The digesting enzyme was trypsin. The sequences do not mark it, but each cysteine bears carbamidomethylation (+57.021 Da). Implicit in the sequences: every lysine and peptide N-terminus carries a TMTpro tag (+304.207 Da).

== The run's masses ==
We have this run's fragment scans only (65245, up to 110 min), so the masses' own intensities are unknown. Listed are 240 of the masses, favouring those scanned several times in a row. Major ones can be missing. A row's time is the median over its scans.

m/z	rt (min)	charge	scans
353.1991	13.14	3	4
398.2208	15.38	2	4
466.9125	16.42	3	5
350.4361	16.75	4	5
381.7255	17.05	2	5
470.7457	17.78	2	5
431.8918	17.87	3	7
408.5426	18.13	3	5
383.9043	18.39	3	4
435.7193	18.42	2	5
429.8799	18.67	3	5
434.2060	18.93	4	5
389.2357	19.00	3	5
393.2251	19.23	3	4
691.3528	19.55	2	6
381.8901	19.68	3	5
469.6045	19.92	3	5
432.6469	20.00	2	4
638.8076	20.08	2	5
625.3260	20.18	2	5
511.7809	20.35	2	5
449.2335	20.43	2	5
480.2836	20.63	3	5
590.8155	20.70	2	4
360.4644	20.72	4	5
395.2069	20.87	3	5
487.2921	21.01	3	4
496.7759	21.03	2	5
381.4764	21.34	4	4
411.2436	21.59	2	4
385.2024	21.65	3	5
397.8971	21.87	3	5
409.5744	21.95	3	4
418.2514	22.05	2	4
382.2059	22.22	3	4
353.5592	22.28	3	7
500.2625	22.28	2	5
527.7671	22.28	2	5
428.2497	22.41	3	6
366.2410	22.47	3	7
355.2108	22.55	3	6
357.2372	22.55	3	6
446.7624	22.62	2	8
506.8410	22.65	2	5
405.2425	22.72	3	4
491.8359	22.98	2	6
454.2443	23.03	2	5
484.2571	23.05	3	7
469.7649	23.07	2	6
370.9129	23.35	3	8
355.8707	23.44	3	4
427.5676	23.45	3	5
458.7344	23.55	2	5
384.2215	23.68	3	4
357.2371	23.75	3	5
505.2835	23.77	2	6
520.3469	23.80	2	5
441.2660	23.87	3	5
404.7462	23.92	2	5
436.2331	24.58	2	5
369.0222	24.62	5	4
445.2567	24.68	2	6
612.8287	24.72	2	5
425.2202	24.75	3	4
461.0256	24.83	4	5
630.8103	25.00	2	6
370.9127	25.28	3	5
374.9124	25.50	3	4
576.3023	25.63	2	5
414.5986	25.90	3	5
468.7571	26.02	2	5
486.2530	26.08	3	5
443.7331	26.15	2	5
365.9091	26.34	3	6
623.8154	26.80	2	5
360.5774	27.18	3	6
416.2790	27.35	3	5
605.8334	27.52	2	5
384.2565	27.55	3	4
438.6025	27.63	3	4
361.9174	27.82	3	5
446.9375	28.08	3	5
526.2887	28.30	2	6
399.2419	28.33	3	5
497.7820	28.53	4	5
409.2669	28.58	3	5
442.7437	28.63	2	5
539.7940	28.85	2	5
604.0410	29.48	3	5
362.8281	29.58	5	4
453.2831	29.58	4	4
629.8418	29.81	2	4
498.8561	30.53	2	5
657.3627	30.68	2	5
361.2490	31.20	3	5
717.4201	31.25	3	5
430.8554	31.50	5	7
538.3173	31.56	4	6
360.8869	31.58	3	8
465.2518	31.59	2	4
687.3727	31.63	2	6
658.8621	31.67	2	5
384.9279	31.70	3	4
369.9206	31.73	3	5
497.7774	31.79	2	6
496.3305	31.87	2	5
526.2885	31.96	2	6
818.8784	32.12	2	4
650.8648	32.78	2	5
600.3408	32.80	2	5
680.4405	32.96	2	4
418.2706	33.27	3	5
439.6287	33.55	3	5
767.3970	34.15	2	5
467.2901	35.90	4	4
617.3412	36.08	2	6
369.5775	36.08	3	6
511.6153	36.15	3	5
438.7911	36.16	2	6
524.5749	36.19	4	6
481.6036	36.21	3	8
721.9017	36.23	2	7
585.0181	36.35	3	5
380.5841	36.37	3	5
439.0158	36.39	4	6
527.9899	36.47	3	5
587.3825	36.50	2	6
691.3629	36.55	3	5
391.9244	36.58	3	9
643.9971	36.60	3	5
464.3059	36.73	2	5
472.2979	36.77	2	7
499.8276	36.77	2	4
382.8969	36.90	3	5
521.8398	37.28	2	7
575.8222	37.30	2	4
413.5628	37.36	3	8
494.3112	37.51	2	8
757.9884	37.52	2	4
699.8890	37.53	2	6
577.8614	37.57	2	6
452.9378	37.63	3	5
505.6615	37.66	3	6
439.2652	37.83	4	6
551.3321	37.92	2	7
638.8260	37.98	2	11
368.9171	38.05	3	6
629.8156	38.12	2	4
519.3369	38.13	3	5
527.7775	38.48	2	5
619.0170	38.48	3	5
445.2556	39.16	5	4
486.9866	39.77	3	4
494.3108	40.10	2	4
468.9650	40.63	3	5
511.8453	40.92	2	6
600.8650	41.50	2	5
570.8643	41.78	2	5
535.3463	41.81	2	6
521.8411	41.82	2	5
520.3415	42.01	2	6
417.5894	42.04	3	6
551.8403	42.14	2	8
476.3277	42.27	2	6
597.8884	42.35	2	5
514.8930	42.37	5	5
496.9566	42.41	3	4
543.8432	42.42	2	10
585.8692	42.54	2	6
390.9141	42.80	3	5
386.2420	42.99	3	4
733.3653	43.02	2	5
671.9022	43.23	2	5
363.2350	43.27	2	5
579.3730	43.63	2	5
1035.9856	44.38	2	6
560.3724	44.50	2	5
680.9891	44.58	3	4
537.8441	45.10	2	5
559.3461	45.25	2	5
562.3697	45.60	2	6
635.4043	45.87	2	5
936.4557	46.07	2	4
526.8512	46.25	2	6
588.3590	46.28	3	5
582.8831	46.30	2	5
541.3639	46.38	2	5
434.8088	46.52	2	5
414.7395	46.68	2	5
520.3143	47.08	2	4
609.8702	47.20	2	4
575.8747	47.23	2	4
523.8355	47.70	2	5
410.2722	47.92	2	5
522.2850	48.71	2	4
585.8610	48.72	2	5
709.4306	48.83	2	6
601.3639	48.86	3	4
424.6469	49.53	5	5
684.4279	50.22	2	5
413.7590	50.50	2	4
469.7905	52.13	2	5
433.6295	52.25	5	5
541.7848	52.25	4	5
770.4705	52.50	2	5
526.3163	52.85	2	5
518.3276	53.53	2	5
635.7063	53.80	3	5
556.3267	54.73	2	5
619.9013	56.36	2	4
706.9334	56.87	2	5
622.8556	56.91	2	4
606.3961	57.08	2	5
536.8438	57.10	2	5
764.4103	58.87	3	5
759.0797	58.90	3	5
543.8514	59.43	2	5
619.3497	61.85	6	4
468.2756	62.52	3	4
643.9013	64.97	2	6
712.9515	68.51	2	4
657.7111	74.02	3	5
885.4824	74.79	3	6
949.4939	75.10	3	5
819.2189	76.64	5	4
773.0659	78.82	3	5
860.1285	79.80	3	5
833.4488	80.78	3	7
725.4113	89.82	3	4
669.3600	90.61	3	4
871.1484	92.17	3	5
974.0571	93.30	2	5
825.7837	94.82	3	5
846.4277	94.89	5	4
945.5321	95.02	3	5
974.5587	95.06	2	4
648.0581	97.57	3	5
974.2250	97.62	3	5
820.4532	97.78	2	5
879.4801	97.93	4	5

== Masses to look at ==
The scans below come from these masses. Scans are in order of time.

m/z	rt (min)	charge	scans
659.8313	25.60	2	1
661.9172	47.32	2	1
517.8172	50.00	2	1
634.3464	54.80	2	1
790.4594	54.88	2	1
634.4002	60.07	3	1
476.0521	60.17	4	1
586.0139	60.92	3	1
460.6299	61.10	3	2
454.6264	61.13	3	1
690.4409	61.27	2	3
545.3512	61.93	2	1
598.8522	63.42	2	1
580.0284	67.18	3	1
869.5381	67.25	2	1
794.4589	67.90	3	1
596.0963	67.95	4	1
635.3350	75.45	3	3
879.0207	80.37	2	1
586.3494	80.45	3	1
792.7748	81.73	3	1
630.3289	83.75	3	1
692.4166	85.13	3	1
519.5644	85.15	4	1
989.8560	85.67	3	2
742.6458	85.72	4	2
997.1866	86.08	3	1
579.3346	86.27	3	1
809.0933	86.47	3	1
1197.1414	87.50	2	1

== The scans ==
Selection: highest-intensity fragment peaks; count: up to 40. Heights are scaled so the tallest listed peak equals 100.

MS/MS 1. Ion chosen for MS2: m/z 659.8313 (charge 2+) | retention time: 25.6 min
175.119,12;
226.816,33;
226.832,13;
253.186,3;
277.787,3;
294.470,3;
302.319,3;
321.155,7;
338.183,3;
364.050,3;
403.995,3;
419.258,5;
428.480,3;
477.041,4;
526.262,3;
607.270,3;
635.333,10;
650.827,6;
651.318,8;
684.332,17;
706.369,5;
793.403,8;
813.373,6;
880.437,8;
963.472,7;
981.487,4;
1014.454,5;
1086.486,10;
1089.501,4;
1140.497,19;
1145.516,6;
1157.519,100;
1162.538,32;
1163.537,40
Peak identities:
175.119  y1
338.183  y2
526.262  y4
684.332  y6
813.373  y7
419.258  b1
635.333  b3
706.369  b4
793.403  b5
880.437  b6
981.487  b7
321.155  y2-17
963.472  b7-18
650.827  precursor-18^2+
651.318  precursor-17^2+
Sequences that fit:
1) NSEASSTYR - 99%

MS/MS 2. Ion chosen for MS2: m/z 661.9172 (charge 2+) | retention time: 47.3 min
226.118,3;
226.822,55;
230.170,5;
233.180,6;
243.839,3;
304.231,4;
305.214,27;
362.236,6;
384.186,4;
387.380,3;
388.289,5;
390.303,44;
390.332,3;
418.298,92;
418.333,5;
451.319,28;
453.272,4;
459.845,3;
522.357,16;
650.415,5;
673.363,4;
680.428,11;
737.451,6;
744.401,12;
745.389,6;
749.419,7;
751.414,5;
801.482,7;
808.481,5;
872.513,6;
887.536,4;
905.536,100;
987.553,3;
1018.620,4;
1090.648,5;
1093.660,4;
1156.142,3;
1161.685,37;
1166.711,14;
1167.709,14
Peak identities:
451.319  y1
522.357  y2
650.415  y3
737.451  y4
808.481  y5
905.536  y6
453.272  y6^2+
418.298  b1
801.482  b5
872.513  b6
390.303  a1
384.186  int. PASQ
305.214  intact tag
Sequences that fit:
1) LPASQAK - 98%

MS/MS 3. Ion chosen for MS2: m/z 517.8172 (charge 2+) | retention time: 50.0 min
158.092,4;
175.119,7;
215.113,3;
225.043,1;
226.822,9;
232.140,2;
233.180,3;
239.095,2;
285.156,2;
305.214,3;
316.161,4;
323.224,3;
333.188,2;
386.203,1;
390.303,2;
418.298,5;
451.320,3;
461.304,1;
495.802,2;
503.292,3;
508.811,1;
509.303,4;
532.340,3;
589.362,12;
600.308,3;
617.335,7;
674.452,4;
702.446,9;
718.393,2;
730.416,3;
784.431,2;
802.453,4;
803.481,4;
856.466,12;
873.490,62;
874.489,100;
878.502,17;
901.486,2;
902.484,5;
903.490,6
Peak identities:
175.119  y1
232.140  y2
333.188  y3
503.292  y5
617.335  y6
418.298  b1
532.340  b2
589.362  b3
702.446  b4
158.092  y1-17
215.113  y2-17
316.161  y3-17
600.308  y6-17
390.303  a1
674.452  a4
508.811  precursor-18^2+
509.303  precursor-17^2+
285.156  int. NGL
386.203  int. NGLT
305.214  intact tag
Sequences that fit:
1) LNGLTGR - 99%

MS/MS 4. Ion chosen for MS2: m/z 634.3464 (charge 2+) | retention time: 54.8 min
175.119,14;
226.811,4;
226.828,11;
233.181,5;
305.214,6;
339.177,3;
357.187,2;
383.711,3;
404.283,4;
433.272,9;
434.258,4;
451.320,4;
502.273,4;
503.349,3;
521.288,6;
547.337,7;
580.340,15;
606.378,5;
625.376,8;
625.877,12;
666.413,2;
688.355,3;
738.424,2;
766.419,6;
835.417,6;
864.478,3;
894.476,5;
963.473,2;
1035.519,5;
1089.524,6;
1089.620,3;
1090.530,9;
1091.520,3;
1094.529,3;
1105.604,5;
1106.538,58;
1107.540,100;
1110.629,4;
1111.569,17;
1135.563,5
Peak identities:
175.119  y1
502.273  y4
688.355  y5
835.417  y6
433.272  b1
580.340  b2
766.419  b3
894.476  b4
357.187  y3-17
738.424  a3
305.214  intact tag
Sequences that fit:
1) QFWQQAR - 98%

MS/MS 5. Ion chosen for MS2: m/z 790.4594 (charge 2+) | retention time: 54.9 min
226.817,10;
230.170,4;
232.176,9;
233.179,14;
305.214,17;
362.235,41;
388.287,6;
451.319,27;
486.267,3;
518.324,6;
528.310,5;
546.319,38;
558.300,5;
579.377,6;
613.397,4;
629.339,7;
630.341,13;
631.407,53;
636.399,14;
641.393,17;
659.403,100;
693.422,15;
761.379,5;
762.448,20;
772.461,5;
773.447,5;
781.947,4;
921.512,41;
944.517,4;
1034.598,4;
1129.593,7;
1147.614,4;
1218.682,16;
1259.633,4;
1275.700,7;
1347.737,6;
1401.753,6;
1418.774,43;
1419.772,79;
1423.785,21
Peak identities:
451.319  y1
579.377  y2
636.399  y3
693.422  y4
921.512  y6
1034.598  y7
1218.682  y9
362.235  b1
546.319  b3
659.403  b4
944.517  b7
1129.593  b9
773.447  y5-17
528.310  b3-18
641.393  b4-18
518.324  a3
631.407  a4
781.947  precursor-17^2+
305.214  intact tag
Sequences that fit:
1) GPSIMPGGQK - 99%

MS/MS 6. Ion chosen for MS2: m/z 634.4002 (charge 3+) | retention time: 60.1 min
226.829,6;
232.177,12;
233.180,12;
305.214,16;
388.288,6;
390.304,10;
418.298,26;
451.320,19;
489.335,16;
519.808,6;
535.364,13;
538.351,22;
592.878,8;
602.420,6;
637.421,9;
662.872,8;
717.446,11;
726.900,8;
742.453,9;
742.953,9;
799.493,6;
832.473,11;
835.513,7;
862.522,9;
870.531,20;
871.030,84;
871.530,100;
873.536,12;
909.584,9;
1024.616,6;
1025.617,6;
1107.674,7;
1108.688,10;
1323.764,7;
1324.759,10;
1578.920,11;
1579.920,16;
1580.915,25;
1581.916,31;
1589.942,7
Peak identities:
451.320  y1
538.351  y2
637.421  y3
535.364  y4^2+
592.878  y5^2+
742.453  y8^2+
418.298  b1
489.335  b2
602.420  b3
717.446  b4
832.473  b5
390.304  a1
305.214  intact tag
742.953  y8^2+ iso1
Sequences that fit:
1) IAIDDKVSK - 99%

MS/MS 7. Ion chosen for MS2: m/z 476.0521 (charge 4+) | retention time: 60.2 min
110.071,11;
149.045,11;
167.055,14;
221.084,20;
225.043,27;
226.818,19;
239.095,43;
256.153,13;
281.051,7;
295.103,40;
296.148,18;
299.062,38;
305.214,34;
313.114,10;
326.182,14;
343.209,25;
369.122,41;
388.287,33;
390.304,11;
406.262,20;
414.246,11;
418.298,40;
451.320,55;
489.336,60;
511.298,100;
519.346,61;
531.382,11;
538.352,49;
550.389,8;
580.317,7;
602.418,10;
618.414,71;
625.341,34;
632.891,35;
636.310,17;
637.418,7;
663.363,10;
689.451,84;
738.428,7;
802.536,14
The same neutral mass as scan 6, at another charge and at about the same time. Shared peaks include that scan's b1, b2, b3, y1, y2 and y3.
Peak identities:
451.320  y1
538.352  y2
637.418  y3
418.298  b1
489.336  b2
602.418  b3
632.891  b6^2+
390.304  a1
663.363  int. DDK
305.214  intact tag
Sequences that fit:
1) IAIDDKVSK - 99%
Probably co-isolated: TIVALNPAPAR, 3+, precursor 476.29. Ions: y3 343.209, y4 414.246, y5 511.298, b2 519.346, b3 618.414, y6 625.341, b4 689.451, y7 738.428, b5 802.536

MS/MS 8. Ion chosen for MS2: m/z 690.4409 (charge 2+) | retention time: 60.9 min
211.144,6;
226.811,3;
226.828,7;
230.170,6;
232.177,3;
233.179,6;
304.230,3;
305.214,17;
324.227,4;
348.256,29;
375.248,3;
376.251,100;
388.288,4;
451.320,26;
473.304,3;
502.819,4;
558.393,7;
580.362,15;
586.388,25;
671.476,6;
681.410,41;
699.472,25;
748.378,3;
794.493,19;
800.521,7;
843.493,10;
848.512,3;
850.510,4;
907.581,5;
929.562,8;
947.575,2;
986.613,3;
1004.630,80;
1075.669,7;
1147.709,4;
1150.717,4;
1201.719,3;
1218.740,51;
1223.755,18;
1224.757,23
Peak identities:
451.320  y1
580.362  y2
681.410  y3
794.493  y4
907.581  y5
1004.630  y6
502.819  y6^2+
376.251  b1
473.304  b2
586.388  b3
699.472  b4
800.521  b5
929.562  b6
986.613  y6-18
348.256  a1
558.393  a3
671.476  a4
211.144  int. PL
324.227  int. PLI
305.214  intact tag
Sequences that fit:
1) APLITEK - 99%

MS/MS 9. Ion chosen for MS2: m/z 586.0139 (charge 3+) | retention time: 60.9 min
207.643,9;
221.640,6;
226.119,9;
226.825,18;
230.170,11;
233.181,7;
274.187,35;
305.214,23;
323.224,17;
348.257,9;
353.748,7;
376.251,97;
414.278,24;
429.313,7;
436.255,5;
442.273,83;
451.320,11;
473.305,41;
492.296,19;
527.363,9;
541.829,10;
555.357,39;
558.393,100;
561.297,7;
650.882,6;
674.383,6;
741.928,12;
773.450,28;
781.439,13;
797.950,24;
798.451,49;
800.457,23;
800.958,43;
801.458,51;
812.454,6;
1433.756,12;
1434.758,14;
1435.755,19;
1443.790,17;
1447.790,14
Peak identities:
274.187  y2
561.297  y5
674.383  y6
773.450  y7
436.255  b1
492.296  b3^2+
541.829  b4^2+
741.928  b8^2+
305.214  intact tag
Sequences that fit:
1) MKDVLGTEVR - 90%

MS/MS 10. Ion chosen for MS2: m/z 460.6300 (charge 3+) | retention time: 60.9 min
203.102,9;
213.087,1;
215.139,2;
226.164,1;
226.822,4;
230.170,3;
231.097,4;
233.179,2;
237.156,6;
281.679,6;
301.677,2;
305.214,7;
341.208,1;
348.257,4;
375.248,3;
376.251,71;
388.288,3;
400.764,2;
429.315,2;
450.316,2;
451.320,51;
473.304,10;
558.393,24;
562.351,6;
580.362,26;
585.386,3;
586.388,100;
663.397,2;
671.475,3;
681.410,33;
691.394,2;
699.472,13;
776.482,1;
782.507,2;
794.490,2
Same neutral mass as scan 8, at another charge and at about the same time. Shared peaks include scan 8's b1, b2, b3, b4, y1, y2, y3 and y4.
Peak identities:
451.320  y1
226.164  y1^2+
580.362  y2
681.410  y3
341.208  y3^2+
794.490  y4
376.251  b1
473.304  b2
586.388  b3
699.472  b4
562.351  y2-18
281.679  y2-18^2+
663.397  y3-18
776.482  y4-18
782.507  b5-18
348.257  a1
558.393  a3
671.475  a4
203.102  int. TE-28
213.087  int. TE-18
215.139  int. IT
231.097  int. TE
305.214  intact tag
Sequences that fit:
1) APLITEK - 99%

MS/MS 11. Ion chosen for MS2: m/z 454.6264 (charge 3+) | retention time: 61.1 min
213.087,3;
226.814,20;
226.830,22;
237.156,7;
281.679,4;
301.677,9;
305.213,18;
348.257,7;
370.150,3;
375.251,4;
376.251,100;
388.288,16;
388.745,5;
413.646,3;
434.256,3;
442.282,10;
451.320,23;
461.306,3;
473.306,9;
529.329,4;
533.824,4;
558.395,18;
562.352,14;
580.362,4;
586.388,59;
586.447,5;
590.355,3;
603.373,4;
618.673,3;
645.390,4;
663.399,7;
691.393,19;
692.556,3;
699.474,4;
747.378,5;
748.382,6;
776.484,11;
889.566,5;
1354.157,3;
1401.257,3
Against scan 8, the neutral mass is about 18.01 Da lighter. Recurring here: that scan's b1, b2, b3, b4, y1 and y2. Shifted by that mass: that scan's y3 to 663.399, y4 to 776.484, y5 to 889.566.
Peak identities:
451.320  y1
580.362  y2
663.399  y3
776.484  y4
388.745  y4^2+
889.566  y5
376.251  b1
473.306  b2
586.388  b3
699.474  b4
562.352  y2-18
281.679  y2-18^2+
645.390  y3-18
348.257  a1
558.395  a3
213.087  int. T(-18.01)E
305.213  intact tag
Sequences that fit:
1) APLIT(-18.01)EK - 70%
2) APLITE(-18.01)K - 20%
The doubt is over which residue is modified.

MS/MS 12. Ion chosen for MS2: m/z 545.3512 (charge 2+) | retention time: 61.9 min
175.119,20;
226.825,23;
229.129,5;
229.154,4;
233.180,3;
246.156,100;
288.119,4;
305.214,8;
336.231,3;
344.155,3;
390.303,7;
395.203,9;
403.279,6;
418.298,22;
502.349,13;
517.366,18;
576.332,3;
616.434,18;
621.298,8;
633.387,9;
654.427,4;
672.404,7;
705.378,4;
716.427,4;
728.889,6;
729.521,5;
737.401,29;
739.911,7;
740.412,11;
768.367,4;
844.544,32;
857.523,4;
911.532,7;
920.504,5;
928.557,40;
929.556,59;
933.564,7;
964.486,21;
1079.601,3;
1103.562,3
Peak identities:
175.119  y1
246.156  y2
672.404  y6
418.298  b1
517.366  b2
616.434  b3
729.521  b4
844.544  b5
229.129  y2-17
344.155  y3-17
390.303  a1
305.214  intact tag
Sequences that fit:
1) IVVIDAR - 99%

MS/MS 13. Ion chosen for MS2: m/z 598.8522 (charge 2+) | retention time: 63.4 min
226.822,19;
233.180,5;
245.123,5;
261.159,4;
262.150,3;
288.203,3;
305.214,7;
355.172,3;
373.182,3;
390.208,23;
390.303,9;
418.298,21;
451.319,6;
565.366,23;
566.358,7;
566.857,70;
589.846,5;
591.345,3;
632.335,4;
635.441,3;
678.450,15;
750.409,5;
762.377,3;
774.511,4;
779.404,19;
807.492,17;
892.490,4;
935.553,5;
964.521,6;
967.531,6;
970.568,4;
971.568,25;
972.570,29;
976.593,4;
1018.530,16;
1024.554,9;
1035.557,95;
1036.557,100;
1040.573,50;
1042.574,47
Peak identities:
262.150  y2
390.208  y3
632.335  y5
779.404  y6
418.298  b1
565.366  b2
678.450  b3
807.492  b4
935.553  b5
245.123  y2-17
373.182  y3-17
762.377  y6-17
390.303  a1
589.846  precursor-18^2+
305.214  intact tag
Sequences that fit:
1) IFLEQSR - 99%

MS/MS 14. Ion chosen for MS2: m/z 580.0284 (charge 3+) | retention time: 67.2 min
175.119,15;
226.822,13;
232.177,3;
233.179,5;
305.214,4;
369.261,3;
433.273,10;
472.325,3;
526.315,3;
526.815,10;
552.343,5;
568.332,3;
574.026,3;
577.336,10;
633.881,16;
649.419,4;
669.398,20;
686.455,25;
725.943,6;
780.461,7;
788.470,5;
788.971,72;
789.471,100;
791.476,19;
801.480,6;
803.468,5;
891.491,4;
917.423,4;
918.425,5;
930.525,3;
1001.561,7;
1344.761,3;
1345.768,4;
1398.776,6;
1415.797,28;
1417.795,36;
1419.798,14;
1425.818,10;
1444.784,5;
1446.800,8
Peak identities:
175.119  y1
472.325  y4
686.455  y6
801.480  y7
930.525  y8
1001.561  y9
369.261  b1^2+
526.815  b4^2+
577.336  b5^2+
633.881  b6^2+
669.398  b7^2+
725.943  b8^2+
568.332  b5-18^2+
574.026  precursor-18^3+
305.214  intact tag
Sequences that fit:
1) KAEDTLALLR - 99%

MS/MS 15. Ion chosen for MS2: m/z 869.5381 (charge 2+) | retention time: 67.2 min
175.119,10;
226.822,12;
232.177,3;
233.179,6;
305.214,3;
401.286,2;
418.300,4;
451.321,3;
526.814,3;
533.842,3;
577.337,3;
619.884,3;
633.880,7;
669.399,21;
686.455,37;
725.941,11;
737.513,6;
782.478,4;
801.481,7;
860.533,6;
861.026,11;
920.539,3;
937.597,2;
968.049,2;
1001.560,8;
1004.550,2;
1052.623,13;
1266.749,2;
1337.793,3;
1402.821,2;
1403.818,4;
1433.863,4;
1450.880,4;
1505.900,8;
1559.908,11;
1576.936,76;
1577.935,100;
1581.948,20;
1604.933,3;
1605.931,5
The same neutral mass as scan 14, in a different charge state and at about the same time. The peaks in common include that scan's b5^2+, b6^2+, b7^2+, b8^2+, y1, y6, y7 and y9.
Peak identities:
175.119  y1
401.286  y3
686.455  y6
801.481  y7
1001.560  y9
737.513  b1
937.597  b3
1052.623  b4
577.337  b5^2+
1266.749  b6
633.880  b6^2+
1337.793  b7
669.399  b7^2+
1450.880  b8
725.941  b8^2+
782.478  b9^2+
860.533  precursor-18^2+
861.026  precursor-17^2+
305.214  intact tag
Sequences that fit:
1) KAEDTLALLR - 99%

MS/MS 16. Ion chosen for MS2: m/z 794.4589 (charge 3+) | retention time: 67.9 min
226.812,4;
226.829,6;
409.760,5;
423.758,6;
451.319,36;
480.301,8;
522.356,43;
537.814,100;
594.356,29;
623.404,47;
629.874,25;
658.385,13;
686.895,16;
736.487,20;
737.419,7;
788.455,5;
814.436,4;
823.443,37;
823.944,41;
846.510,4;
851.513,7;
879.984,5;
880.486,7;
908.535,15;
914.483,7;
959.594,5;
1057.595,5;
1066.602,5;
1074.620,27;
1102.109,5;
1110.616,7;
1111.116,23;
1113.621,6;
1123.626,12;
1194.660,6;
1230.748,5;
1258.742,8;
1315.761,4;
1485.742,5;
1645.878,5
Peak identities:
451.319  y1
522.356  y2
623.404  y3
736.487  y4
851.513  y5
908.535  y6
1066.602  y8
1123.626  y9
1194.660  y10
846.510  b5
423.758  b5^2+
959.594  b6
480.301  b6^2+
1074.620  b7
537.814  b7^2+
594.356  b8^2+
1258.742  b9
629.874  b9^2+
1315.761  b10
658.385  b10^2+
686.895  b11^2+
737.419  b12^2+
1645.878  b14
823.443  b14^2+
879.984  b15^2+
1057.595  b7-17
814.436  b14-18^2+
1230.748  a9
788.455  precursor-18^3+
823.944  b14^2+ iso1
880.486  b15^2+ iso1
Sequences that fit:
1) RGQTVLDLAGGTGDLTAK - 99%

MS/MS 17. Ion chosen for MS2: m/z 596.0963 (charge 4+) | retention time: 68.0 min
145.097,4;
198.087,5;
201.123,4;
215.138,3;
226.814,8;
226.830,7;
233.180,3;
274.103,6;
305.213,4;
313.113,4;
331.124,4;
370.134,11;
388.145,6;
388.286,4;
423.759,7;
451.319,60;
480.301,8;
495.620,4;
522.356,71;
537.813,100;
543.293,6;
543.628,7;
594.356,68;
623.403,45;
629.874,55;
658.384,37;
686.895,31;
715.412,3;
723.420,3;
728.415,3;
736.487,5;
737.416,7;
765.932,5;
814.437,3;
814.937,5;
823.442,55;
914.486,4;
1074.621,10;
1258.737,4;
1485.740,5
The same neutral mass as scan 16, at another charge and at about the same time. The peaks in common include scan 16's b10^2+, b11^2+, b12^2+, b14^2+, y1, y2, y3 and y4.
Peak identities:
451.319  y1
522.356  y2
623.403  y3
736.487  y4
423.759  b5^2+
480.301  b6^2+
1074.621  b7
537.813  b7^2+
594.356  b8^2+
1258.737  b9
629.874  b9^2+
658.384  b10^2+
686.895  b11^2+
737.416  b12^2+
765.932  b13^2+
823.442  b14^2+
728.415  b12-18^2+
814.437  b14-18^2+
814.937  b14-17^2+
201.123  int. TV
215.138  int. LT
274.103  int. TGD
331.124  int. GTGD
305.213  intact tag
Sequences that fit:
1) RGQTVLDLAGGTGDLTAK - 99%

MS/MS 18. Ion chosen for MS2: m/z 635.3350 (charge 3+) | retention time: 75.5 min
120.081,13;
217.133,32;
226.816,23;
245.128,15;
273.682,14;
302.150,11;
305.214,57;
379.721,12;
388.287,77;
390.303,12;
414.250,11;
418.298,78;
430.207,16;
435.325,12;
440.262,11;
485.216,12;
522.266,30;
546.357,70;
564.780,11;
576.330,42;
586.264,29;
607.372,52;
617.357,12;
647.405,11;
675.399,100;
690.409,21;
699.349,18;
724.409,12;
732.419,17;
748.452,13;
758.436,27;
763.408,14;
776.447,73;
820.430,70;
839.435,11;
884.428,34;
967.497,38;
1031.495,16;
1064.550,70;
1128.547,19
Peak identities:
485.216  y3
586.264  y4
699.349  y5
884.428  y7
1031.495  y8
1128.547  y9
564.780  y9^2+
418.298  b1
546.357  b2
675.399  b3
776.447  b4
522.266  y4-64
763.408  y6-64
820.430  y7-64
967.497  y8-64
1064.550  y9-64
758.436  b4-18
390.303  a1
647.405  a3
748.452  a4
217.133  int. PF-28
245.128  int. PF
302.150  int. PFG
430.207  int. PFGQ
120.081  immonium F
305.214  intact tag
Sequences that fit:
1) LQETPFGQLTYM(+15.99)R - 99%
Probably co-isolated: SLGQFNLDGINPAPR, 3+, precursor 635.02. Ions: y4 440.262, b4 690.409, y7 724.409, y8 839.435

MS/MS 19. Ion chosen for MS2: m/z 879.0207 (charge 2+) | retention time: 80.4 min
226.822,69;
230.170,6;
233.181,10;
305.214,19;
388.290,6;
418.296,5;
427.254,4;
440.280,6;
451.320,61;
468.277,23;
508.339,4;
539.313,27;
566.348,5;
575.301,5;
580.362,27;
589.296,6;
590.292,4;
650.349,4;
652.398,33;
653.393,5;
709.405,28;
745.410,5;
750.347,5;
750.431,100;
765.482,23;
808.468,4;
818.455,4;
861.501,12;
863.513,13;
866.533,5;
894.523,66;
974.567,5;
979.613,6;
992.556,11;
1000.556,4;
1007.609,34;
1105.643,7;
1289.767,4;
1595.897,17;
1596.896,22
Peak identities:
451.320  y1
566.348  y2
750.431  y4
863.513  y5
992.556  y6
1105.643  y7
1289.767  y9
468.277  b1
539.313  b2
652.398  b3
765.482  b4
894.523  b5
1007.609  b6
440.280  a1
866.533  a5
979.613  a6
427.254  int. ALLE
305.214  intact tag
Sequences that fit:
1) YALLEIPSDK - 99%

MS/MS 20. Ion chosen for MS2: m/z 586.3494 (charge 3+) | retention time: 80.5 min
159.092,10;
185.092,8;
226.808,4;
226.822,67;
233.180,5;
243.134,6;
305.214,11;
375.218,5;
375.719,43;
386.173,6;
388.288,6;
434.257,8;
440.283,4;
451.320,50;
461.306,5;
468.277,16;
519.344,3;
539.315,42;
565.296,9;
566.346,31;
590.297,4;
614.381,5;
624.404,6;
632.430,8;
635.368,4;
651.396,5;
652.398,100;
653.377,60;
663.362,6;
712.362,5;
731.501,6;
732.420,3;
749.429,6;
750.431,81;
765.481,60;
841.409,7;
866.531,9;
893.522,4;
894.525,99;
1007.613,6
Same neutral mass as scan 19, in a different charge state and at about the same time. Shared peaks include scan 19's b2, b3, b4, b5, b6, y1, y2 and y4.
Peak identities:
451.320  y1
566.346  y2
653.377  y3
750.431  y4
375.719  y4^2+
468.277  b1
539.315  b2
652.398  b3
765.481  b4
894.525  b5
1007.613  b6
635.368  y3-18
732.420  y4-18
440.283  a1
624.404  a3
866.531  a5
185.092  int. PS
243.134  int. LE
305.214  intact tag
Sequences that fit:
1) YALLEIPSDK - 99%

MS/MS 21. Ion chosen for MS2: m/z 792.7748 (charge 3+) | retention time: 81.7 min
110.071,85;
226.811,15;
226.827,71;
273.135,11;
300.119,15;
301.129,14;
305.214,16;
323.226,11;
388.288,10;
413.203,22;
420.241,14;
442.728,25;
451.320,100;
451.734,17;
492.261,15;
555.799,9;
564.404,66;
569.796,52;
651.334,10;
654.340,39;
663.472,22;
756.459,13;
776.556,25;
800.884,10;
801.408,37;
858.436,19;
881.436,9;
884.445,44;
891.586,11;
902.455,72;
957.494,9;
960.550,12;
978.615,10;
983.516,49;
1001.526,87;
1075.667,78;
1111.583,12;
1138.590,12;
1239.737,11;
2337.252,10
Peak identities:
451.320  y1
564.404  y2
663.472  y3
776.556  y4
891.586  y5
978.615  y6
1075.667  y7
420.241  b1
654.340  b3
801.408  b4
902.455  b5
1001.526  b6
1138.590  b7
569.796  b7^2+
651.334  b8^2+
800.884  b11^2+
884.445  b5-18
983.516  b6-18
273.135  int. HY-28
300.119  int. PSD
301.129  int. HY
413.203  int. PSDL
110.071  immonium H
305.214  intact tag
Sequences that fit:
1) DYAFTVHYPSDLVLK - 99%

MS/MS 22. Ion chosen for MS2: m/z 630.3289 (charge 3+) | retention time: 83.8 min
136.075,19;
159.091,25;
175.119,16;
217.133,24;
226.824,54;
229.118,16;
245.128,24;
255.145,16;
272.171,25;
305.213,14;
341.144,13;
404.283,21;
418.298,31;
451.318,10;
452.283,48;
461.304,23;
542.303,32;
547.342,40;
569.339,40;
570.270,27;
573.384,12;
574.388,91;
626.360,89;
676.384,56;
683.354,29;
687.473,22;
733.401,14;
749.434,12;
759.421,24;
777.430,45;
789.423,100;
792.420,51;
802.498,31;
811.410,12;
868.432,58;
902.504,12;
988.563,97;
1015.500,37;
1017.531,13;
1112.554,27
Peak identities:
175.119  y1
570.270  y4
683.354  y5
811.410  y6
868.432  y7
1015.500  y8
1112.554  y9
418.298  b1
547.342  b2
676.384  b3
777.430  b4
759.421  b4-18
749.434  a4
136.075  immonium Y
305.213  intact tag
Sequences that fit:
1) LQ(+0.98)ETPFGQLTYMR - 99%

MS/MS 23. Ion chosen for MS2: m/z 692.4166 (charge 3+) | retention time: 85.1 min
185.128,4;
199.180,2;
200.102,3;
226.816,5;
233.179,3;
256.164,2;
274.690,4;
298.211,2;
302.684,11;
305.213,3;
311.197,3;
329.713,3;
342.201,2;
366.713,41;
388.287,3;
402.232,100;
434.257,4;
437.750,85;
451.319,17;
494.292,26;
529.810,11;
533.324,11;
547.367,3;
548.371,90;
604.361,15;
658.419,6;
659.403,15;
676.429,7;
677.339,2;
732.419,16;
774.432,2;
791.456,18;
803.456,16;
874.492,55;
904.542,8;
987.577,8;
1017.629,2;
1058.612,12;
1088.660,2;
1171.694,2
Peak identities:
451.319  y1
548.371  y2
274.690  y2^2+
676.429  y3
791.456  y4
904.542  y5
1017.629  y6
1088.660  y7
434.257  b1
533.324  b2
604.361  b3
732.419  b4
803.456  b5
874.492  b6
987.577  b7
1058.612  b8
1171.694  b9
658.419  y3-18
659.403  y3-17
774.432  y4-17
185.128  int. AI
200.102  int. AQ
256.164  int. AAI
298.211  int. IAL
342.201  int. LID
305.213  intact tag
Sequences that fit:
1) EVAQAAIALIDQPK - 99%

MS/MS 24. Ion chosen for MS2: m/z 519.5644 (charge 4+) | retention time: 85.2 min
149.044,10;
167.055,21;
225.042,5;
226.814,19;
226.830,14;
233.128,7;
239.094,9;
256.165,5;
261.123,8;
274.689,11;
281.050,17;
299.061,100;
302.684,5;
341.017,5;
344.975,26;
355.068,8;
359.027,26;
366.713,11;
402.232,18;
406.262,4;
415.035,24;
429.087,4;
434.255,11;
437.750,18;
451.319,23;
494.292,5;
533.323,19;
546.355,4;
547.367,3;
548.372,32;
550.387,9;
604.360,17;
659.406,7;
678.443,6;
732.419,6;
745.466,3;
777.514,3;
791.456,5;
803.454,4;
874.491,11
Same neutral mass as scan 23, in a different charge state and at about the same time. Shared peaks include scan 23's b3, b4, b5, b6, y1, y2, y2^2+ and y4.
Peak identities:
451.319  y1
548.372  y2
274.689  y2^2+
791.456  y4
434.255  b1
533.323  b2
604.360  b3
732.419  b4
803.454  b5
874.491  b6
659.406  y3-17
406.262  a1
256.165  int. AAI
Sequences that fit:
1) EVAQAAIALIDQPK - 99%

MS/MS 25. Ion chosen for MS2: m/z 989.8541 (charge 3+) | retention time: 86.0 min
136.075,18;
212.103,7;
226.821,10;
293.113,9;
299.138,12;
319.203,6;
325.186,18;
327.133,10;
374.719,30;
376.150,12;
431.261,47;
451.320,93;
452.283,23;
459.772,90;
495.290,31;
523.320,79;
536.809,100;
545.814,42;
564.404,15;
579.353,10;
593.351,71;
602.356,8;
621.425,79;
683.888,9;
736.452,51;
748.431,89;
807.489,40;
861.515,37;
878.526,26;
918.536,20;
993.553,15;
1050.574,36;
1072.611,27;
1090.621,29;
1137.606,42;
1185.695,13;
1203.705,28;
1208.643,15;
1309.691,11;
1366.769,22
Peak identities:
451.320  y1
564.404  y2
621.425  y3
736.452  y4
807.489  y5
878.526  y6
993.553  y7
1050.574  y8
1137.606  y9
1208.643  y10
1309.691  y11
452.283  b1
523.320  b2
748.431  b4
861.515  b5
918.536  b6
1090.621  b8
1203.705  b9
1366.769  b10
602.356  b3-18
1072.611  b8-18
1185.695  b9-18
293.113  int. YE
299.138  int. YY-28
327.133  int. YY
136.075  immonium Y
Sequences that fit:
1) FAPQLGATLYYETASGDAADGLK - 99%

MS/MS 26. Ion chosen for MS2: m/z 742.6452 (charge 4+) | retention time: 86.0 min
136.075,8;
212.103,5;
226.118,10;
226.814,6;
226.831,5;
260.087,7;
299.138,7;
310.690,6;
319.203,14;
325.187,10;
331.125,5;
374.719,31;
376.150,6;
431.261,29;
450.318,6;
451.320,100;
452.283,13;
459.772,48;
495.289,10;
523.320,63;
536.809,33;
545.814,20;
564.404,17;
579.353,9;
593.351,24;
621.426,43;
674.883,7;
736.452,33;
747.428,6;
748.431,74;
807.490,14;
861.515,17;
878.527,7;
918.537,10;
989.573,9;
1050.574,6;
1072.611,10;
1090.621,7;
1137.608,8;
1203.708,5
Same neutral mass as scan 25, at another charge and at about the same time. Shared peaks include scan 25's y1, y2, y3, y4, y5, y6, y8 and y9.
Peak identities:
451.320  y1
564.404  y2
621.426  y3
736.452  y4
807.490  y5
878.527  y6
1050.574  y8
1137.608  y9
452.283  b1
523.320  b2
748.431  b4
861.515  b5
918.537  b6
989.573  b7
1090.621  b8
1203.708  b9
1072.611  b8-18
226.118  int. PQ
260.087  int. SGD
331.125  int. ASGD
136.075  immonium Y
Sequences that fit:
1) FAPQLGATLYYETASGDAADGLK - 99%

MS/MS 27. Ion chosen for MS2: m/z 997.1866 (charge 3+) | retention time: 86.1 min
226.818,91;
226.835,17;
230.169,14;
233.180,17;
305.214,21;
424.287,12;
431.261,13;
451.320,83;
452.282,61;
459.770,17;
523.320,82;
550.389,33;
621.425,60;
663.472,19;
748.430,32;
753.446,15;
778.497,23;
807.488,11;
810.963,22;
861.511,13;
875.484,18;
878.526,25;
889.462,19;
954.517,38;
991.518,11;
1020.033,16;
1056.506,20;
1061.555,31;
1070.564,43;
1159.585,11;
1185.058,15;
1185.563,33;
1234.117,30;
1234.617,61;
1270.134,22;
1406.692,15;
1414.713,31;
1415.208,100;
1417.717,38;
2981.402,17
Peak identities:
451.320  y1
621.425  y3
807.488  y5
878.526  y6
1159.585  y9
1234.117  y21^2+
452.282  b1
523.320  b2
748.430  b4
861.511  b5
1056.506  y18-17^2+
424.287  a1
305.214  intact tag
1234.617  y21^2+ iso1
Sequences that fit:
1) FAPQLGATLYYETASGDAADGLK with a sodium ion in place of a proton (+21.982 Da); the site is not settled - 40%
2) anything else - 60%

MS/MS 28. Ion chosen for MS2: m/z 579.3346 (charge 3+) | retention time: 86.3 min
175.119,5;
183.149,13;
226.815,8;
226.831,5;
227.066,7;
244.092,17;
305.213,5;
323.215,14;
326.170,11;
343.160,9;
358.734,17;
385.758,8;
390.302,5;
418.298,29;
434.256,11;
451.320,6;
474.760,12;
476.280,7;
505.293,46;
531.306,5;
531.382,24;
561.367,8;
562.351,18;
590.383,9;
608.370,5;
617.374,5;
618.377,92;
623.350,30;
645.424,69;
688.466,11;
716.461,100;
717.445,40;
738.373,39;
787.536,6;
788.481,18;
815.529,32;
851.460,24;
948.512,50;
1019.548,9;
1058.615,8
Peak identities:
175.119  y1
476.280  y4
623.350  y5
738.373  y6
851.460  y7
948.512  y8
474.760  y8^2+
1019.548  y9
434.256  b1
505.293  b2
618.377  b3
717.445  b4
788.481  b5
590.383  a3
326.170  int. PLD
305.213  intact tag
Sequences that fit:
1) EALVAPLDFTSLR - 99%

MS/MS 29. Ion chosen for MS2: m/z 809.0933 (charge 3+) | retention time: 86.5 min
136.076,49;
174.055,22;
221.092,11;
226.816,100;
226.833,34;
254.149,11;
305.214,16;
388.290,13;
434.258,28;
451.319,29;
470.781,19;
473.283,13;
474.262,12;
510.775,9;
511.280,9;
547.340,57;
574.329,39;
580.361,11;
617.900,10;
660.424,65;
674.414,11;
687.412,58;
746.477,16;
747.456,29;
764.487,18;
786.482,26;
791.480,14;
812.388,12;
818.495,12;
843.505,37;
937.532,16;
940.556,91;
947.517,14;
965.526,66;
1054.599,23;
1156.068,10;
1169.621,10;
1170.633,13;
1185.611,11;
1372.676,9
Peak identities:
473.283  y4
574.329  y5
687.412  y6
786.482  y7
843.505  y8
940.556  y9
470.781  y9^2+
1054.599  y10
1169.621  y11
434.258  b1
547.340  b2
660.424  b3
747.456  b4
965.526  b5
1185.611  b7
947.517  b5-18
937.532  a5
221.092  int. YG
254.149  int. PGV
136.076  immonium Y
305.214  intact tag
1170.633  y11 iso1
Sequences that fit:
1) EILSW(+31.99)YGADNPGVLTNLAR - 90%

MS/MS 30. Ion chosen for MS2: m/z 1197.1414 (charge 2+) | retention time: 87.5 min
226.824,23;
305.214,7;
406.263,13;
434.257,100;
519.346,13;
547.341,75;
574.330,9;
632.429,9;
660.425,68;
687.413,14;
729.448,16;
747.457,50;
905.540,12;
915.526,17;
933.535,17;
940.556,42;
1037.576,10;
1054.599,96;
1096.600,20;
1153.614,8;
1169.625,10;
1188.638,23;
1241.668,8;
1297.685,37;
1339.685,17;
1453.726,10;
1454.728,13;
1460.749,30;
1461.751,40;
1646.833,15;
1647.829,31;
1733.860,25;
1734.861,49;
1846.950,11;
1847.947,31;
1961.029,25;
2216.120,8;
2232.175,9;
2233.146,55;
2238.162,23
Compared with scan 29, this peptide measures about 31.99 Da lighter. Recurring here: scan 29's b2, b3, b4, y5, y6, y9, y10 and y11. Shifted by that mass: that scan's b5 to 933.535, b7 to 1153.614.
Peak identities:
574.330  y5
687.413  y6
940.556  y9
1054.599  y10
1169.625  y11
1297.685  y13
1460.749  y14
1646.833  y15
1733.860  y16
1846.950  y17
434.257  b1
547.341  b2
660.425  b3
747.457  b4
933.535  b5
1096.600  b6
1153.614  b7
1339.685  b9
1453.726  b10
1037.576  y10-17
729.448  b4-18
915.526  b5-18
406.263  a1
519.346  a2
632.429  a3
905.540  a5
1188.638  precursor-17^2+
305.214  intact tag
1454.728  b10 iso1
1461.751  y14 iso1
1734.861  y16 iso1
Sequences that fit:
1) EILSWYGADNPGVLTNLAR - 99%

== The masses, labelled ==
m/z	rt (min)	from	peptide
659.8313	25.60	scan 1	NSEASSTYR
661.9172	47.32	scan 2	LPASQAK
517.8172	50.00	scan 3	LNGLTGR
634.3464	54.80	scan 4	QFWQQAR
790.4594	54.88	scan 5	GPSIMPGGQK
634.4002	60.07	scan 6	IAIDDKVSK
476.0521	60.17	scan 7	IAIDDKVSK
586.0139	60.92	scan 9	MKDVLGTEVR
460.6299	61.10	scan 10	APLITEK
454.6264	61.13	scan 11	APLIT(-18.01)EK (site uncertain)
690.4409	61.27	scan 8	APLITEK
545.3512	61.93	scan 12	IVVIDAR
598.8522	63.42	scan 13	IFLEQSR
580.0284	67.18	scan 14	KAEDTLALLR
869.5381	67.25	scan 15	KAEDTLALLR
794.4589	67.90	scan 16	RGQTVLDLAGGTGDLTAK
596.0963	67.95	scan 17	RGQTVLDLAGGTGDLTAK
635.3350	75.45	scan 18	LQETPFGQLTYM(+15.99)R
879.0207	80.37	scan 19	YALLEIPSDK
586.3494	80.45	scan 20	YALLEIPSDK
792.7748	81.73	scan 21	DYAFTVHYPSDLVLK
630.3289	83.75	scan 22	LQ(+0.98)ETPFGQLTYMR
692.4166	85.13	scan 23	EVAQAAIALIDQPK
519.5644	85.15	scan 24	EVAQAAIALIDQPK
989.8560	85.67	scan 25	FAPQLGATLYYETASGDAADGLK
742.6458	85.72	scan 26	FAPQLGATLYYETASGDAADGLK
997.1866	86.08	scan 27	FAPQLGATLYYETASGDAADGLK, carrying a sodium ion in place of a proton (+21.982 Da) at an undetermined site (only a guess)
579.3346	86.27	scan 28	EALVAPLDFTSLR
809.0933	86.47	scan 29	EILSW(+31.99)YGADNPGVLTNLAR
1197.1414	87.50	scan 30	EILSWYGADNPGVLTNLAR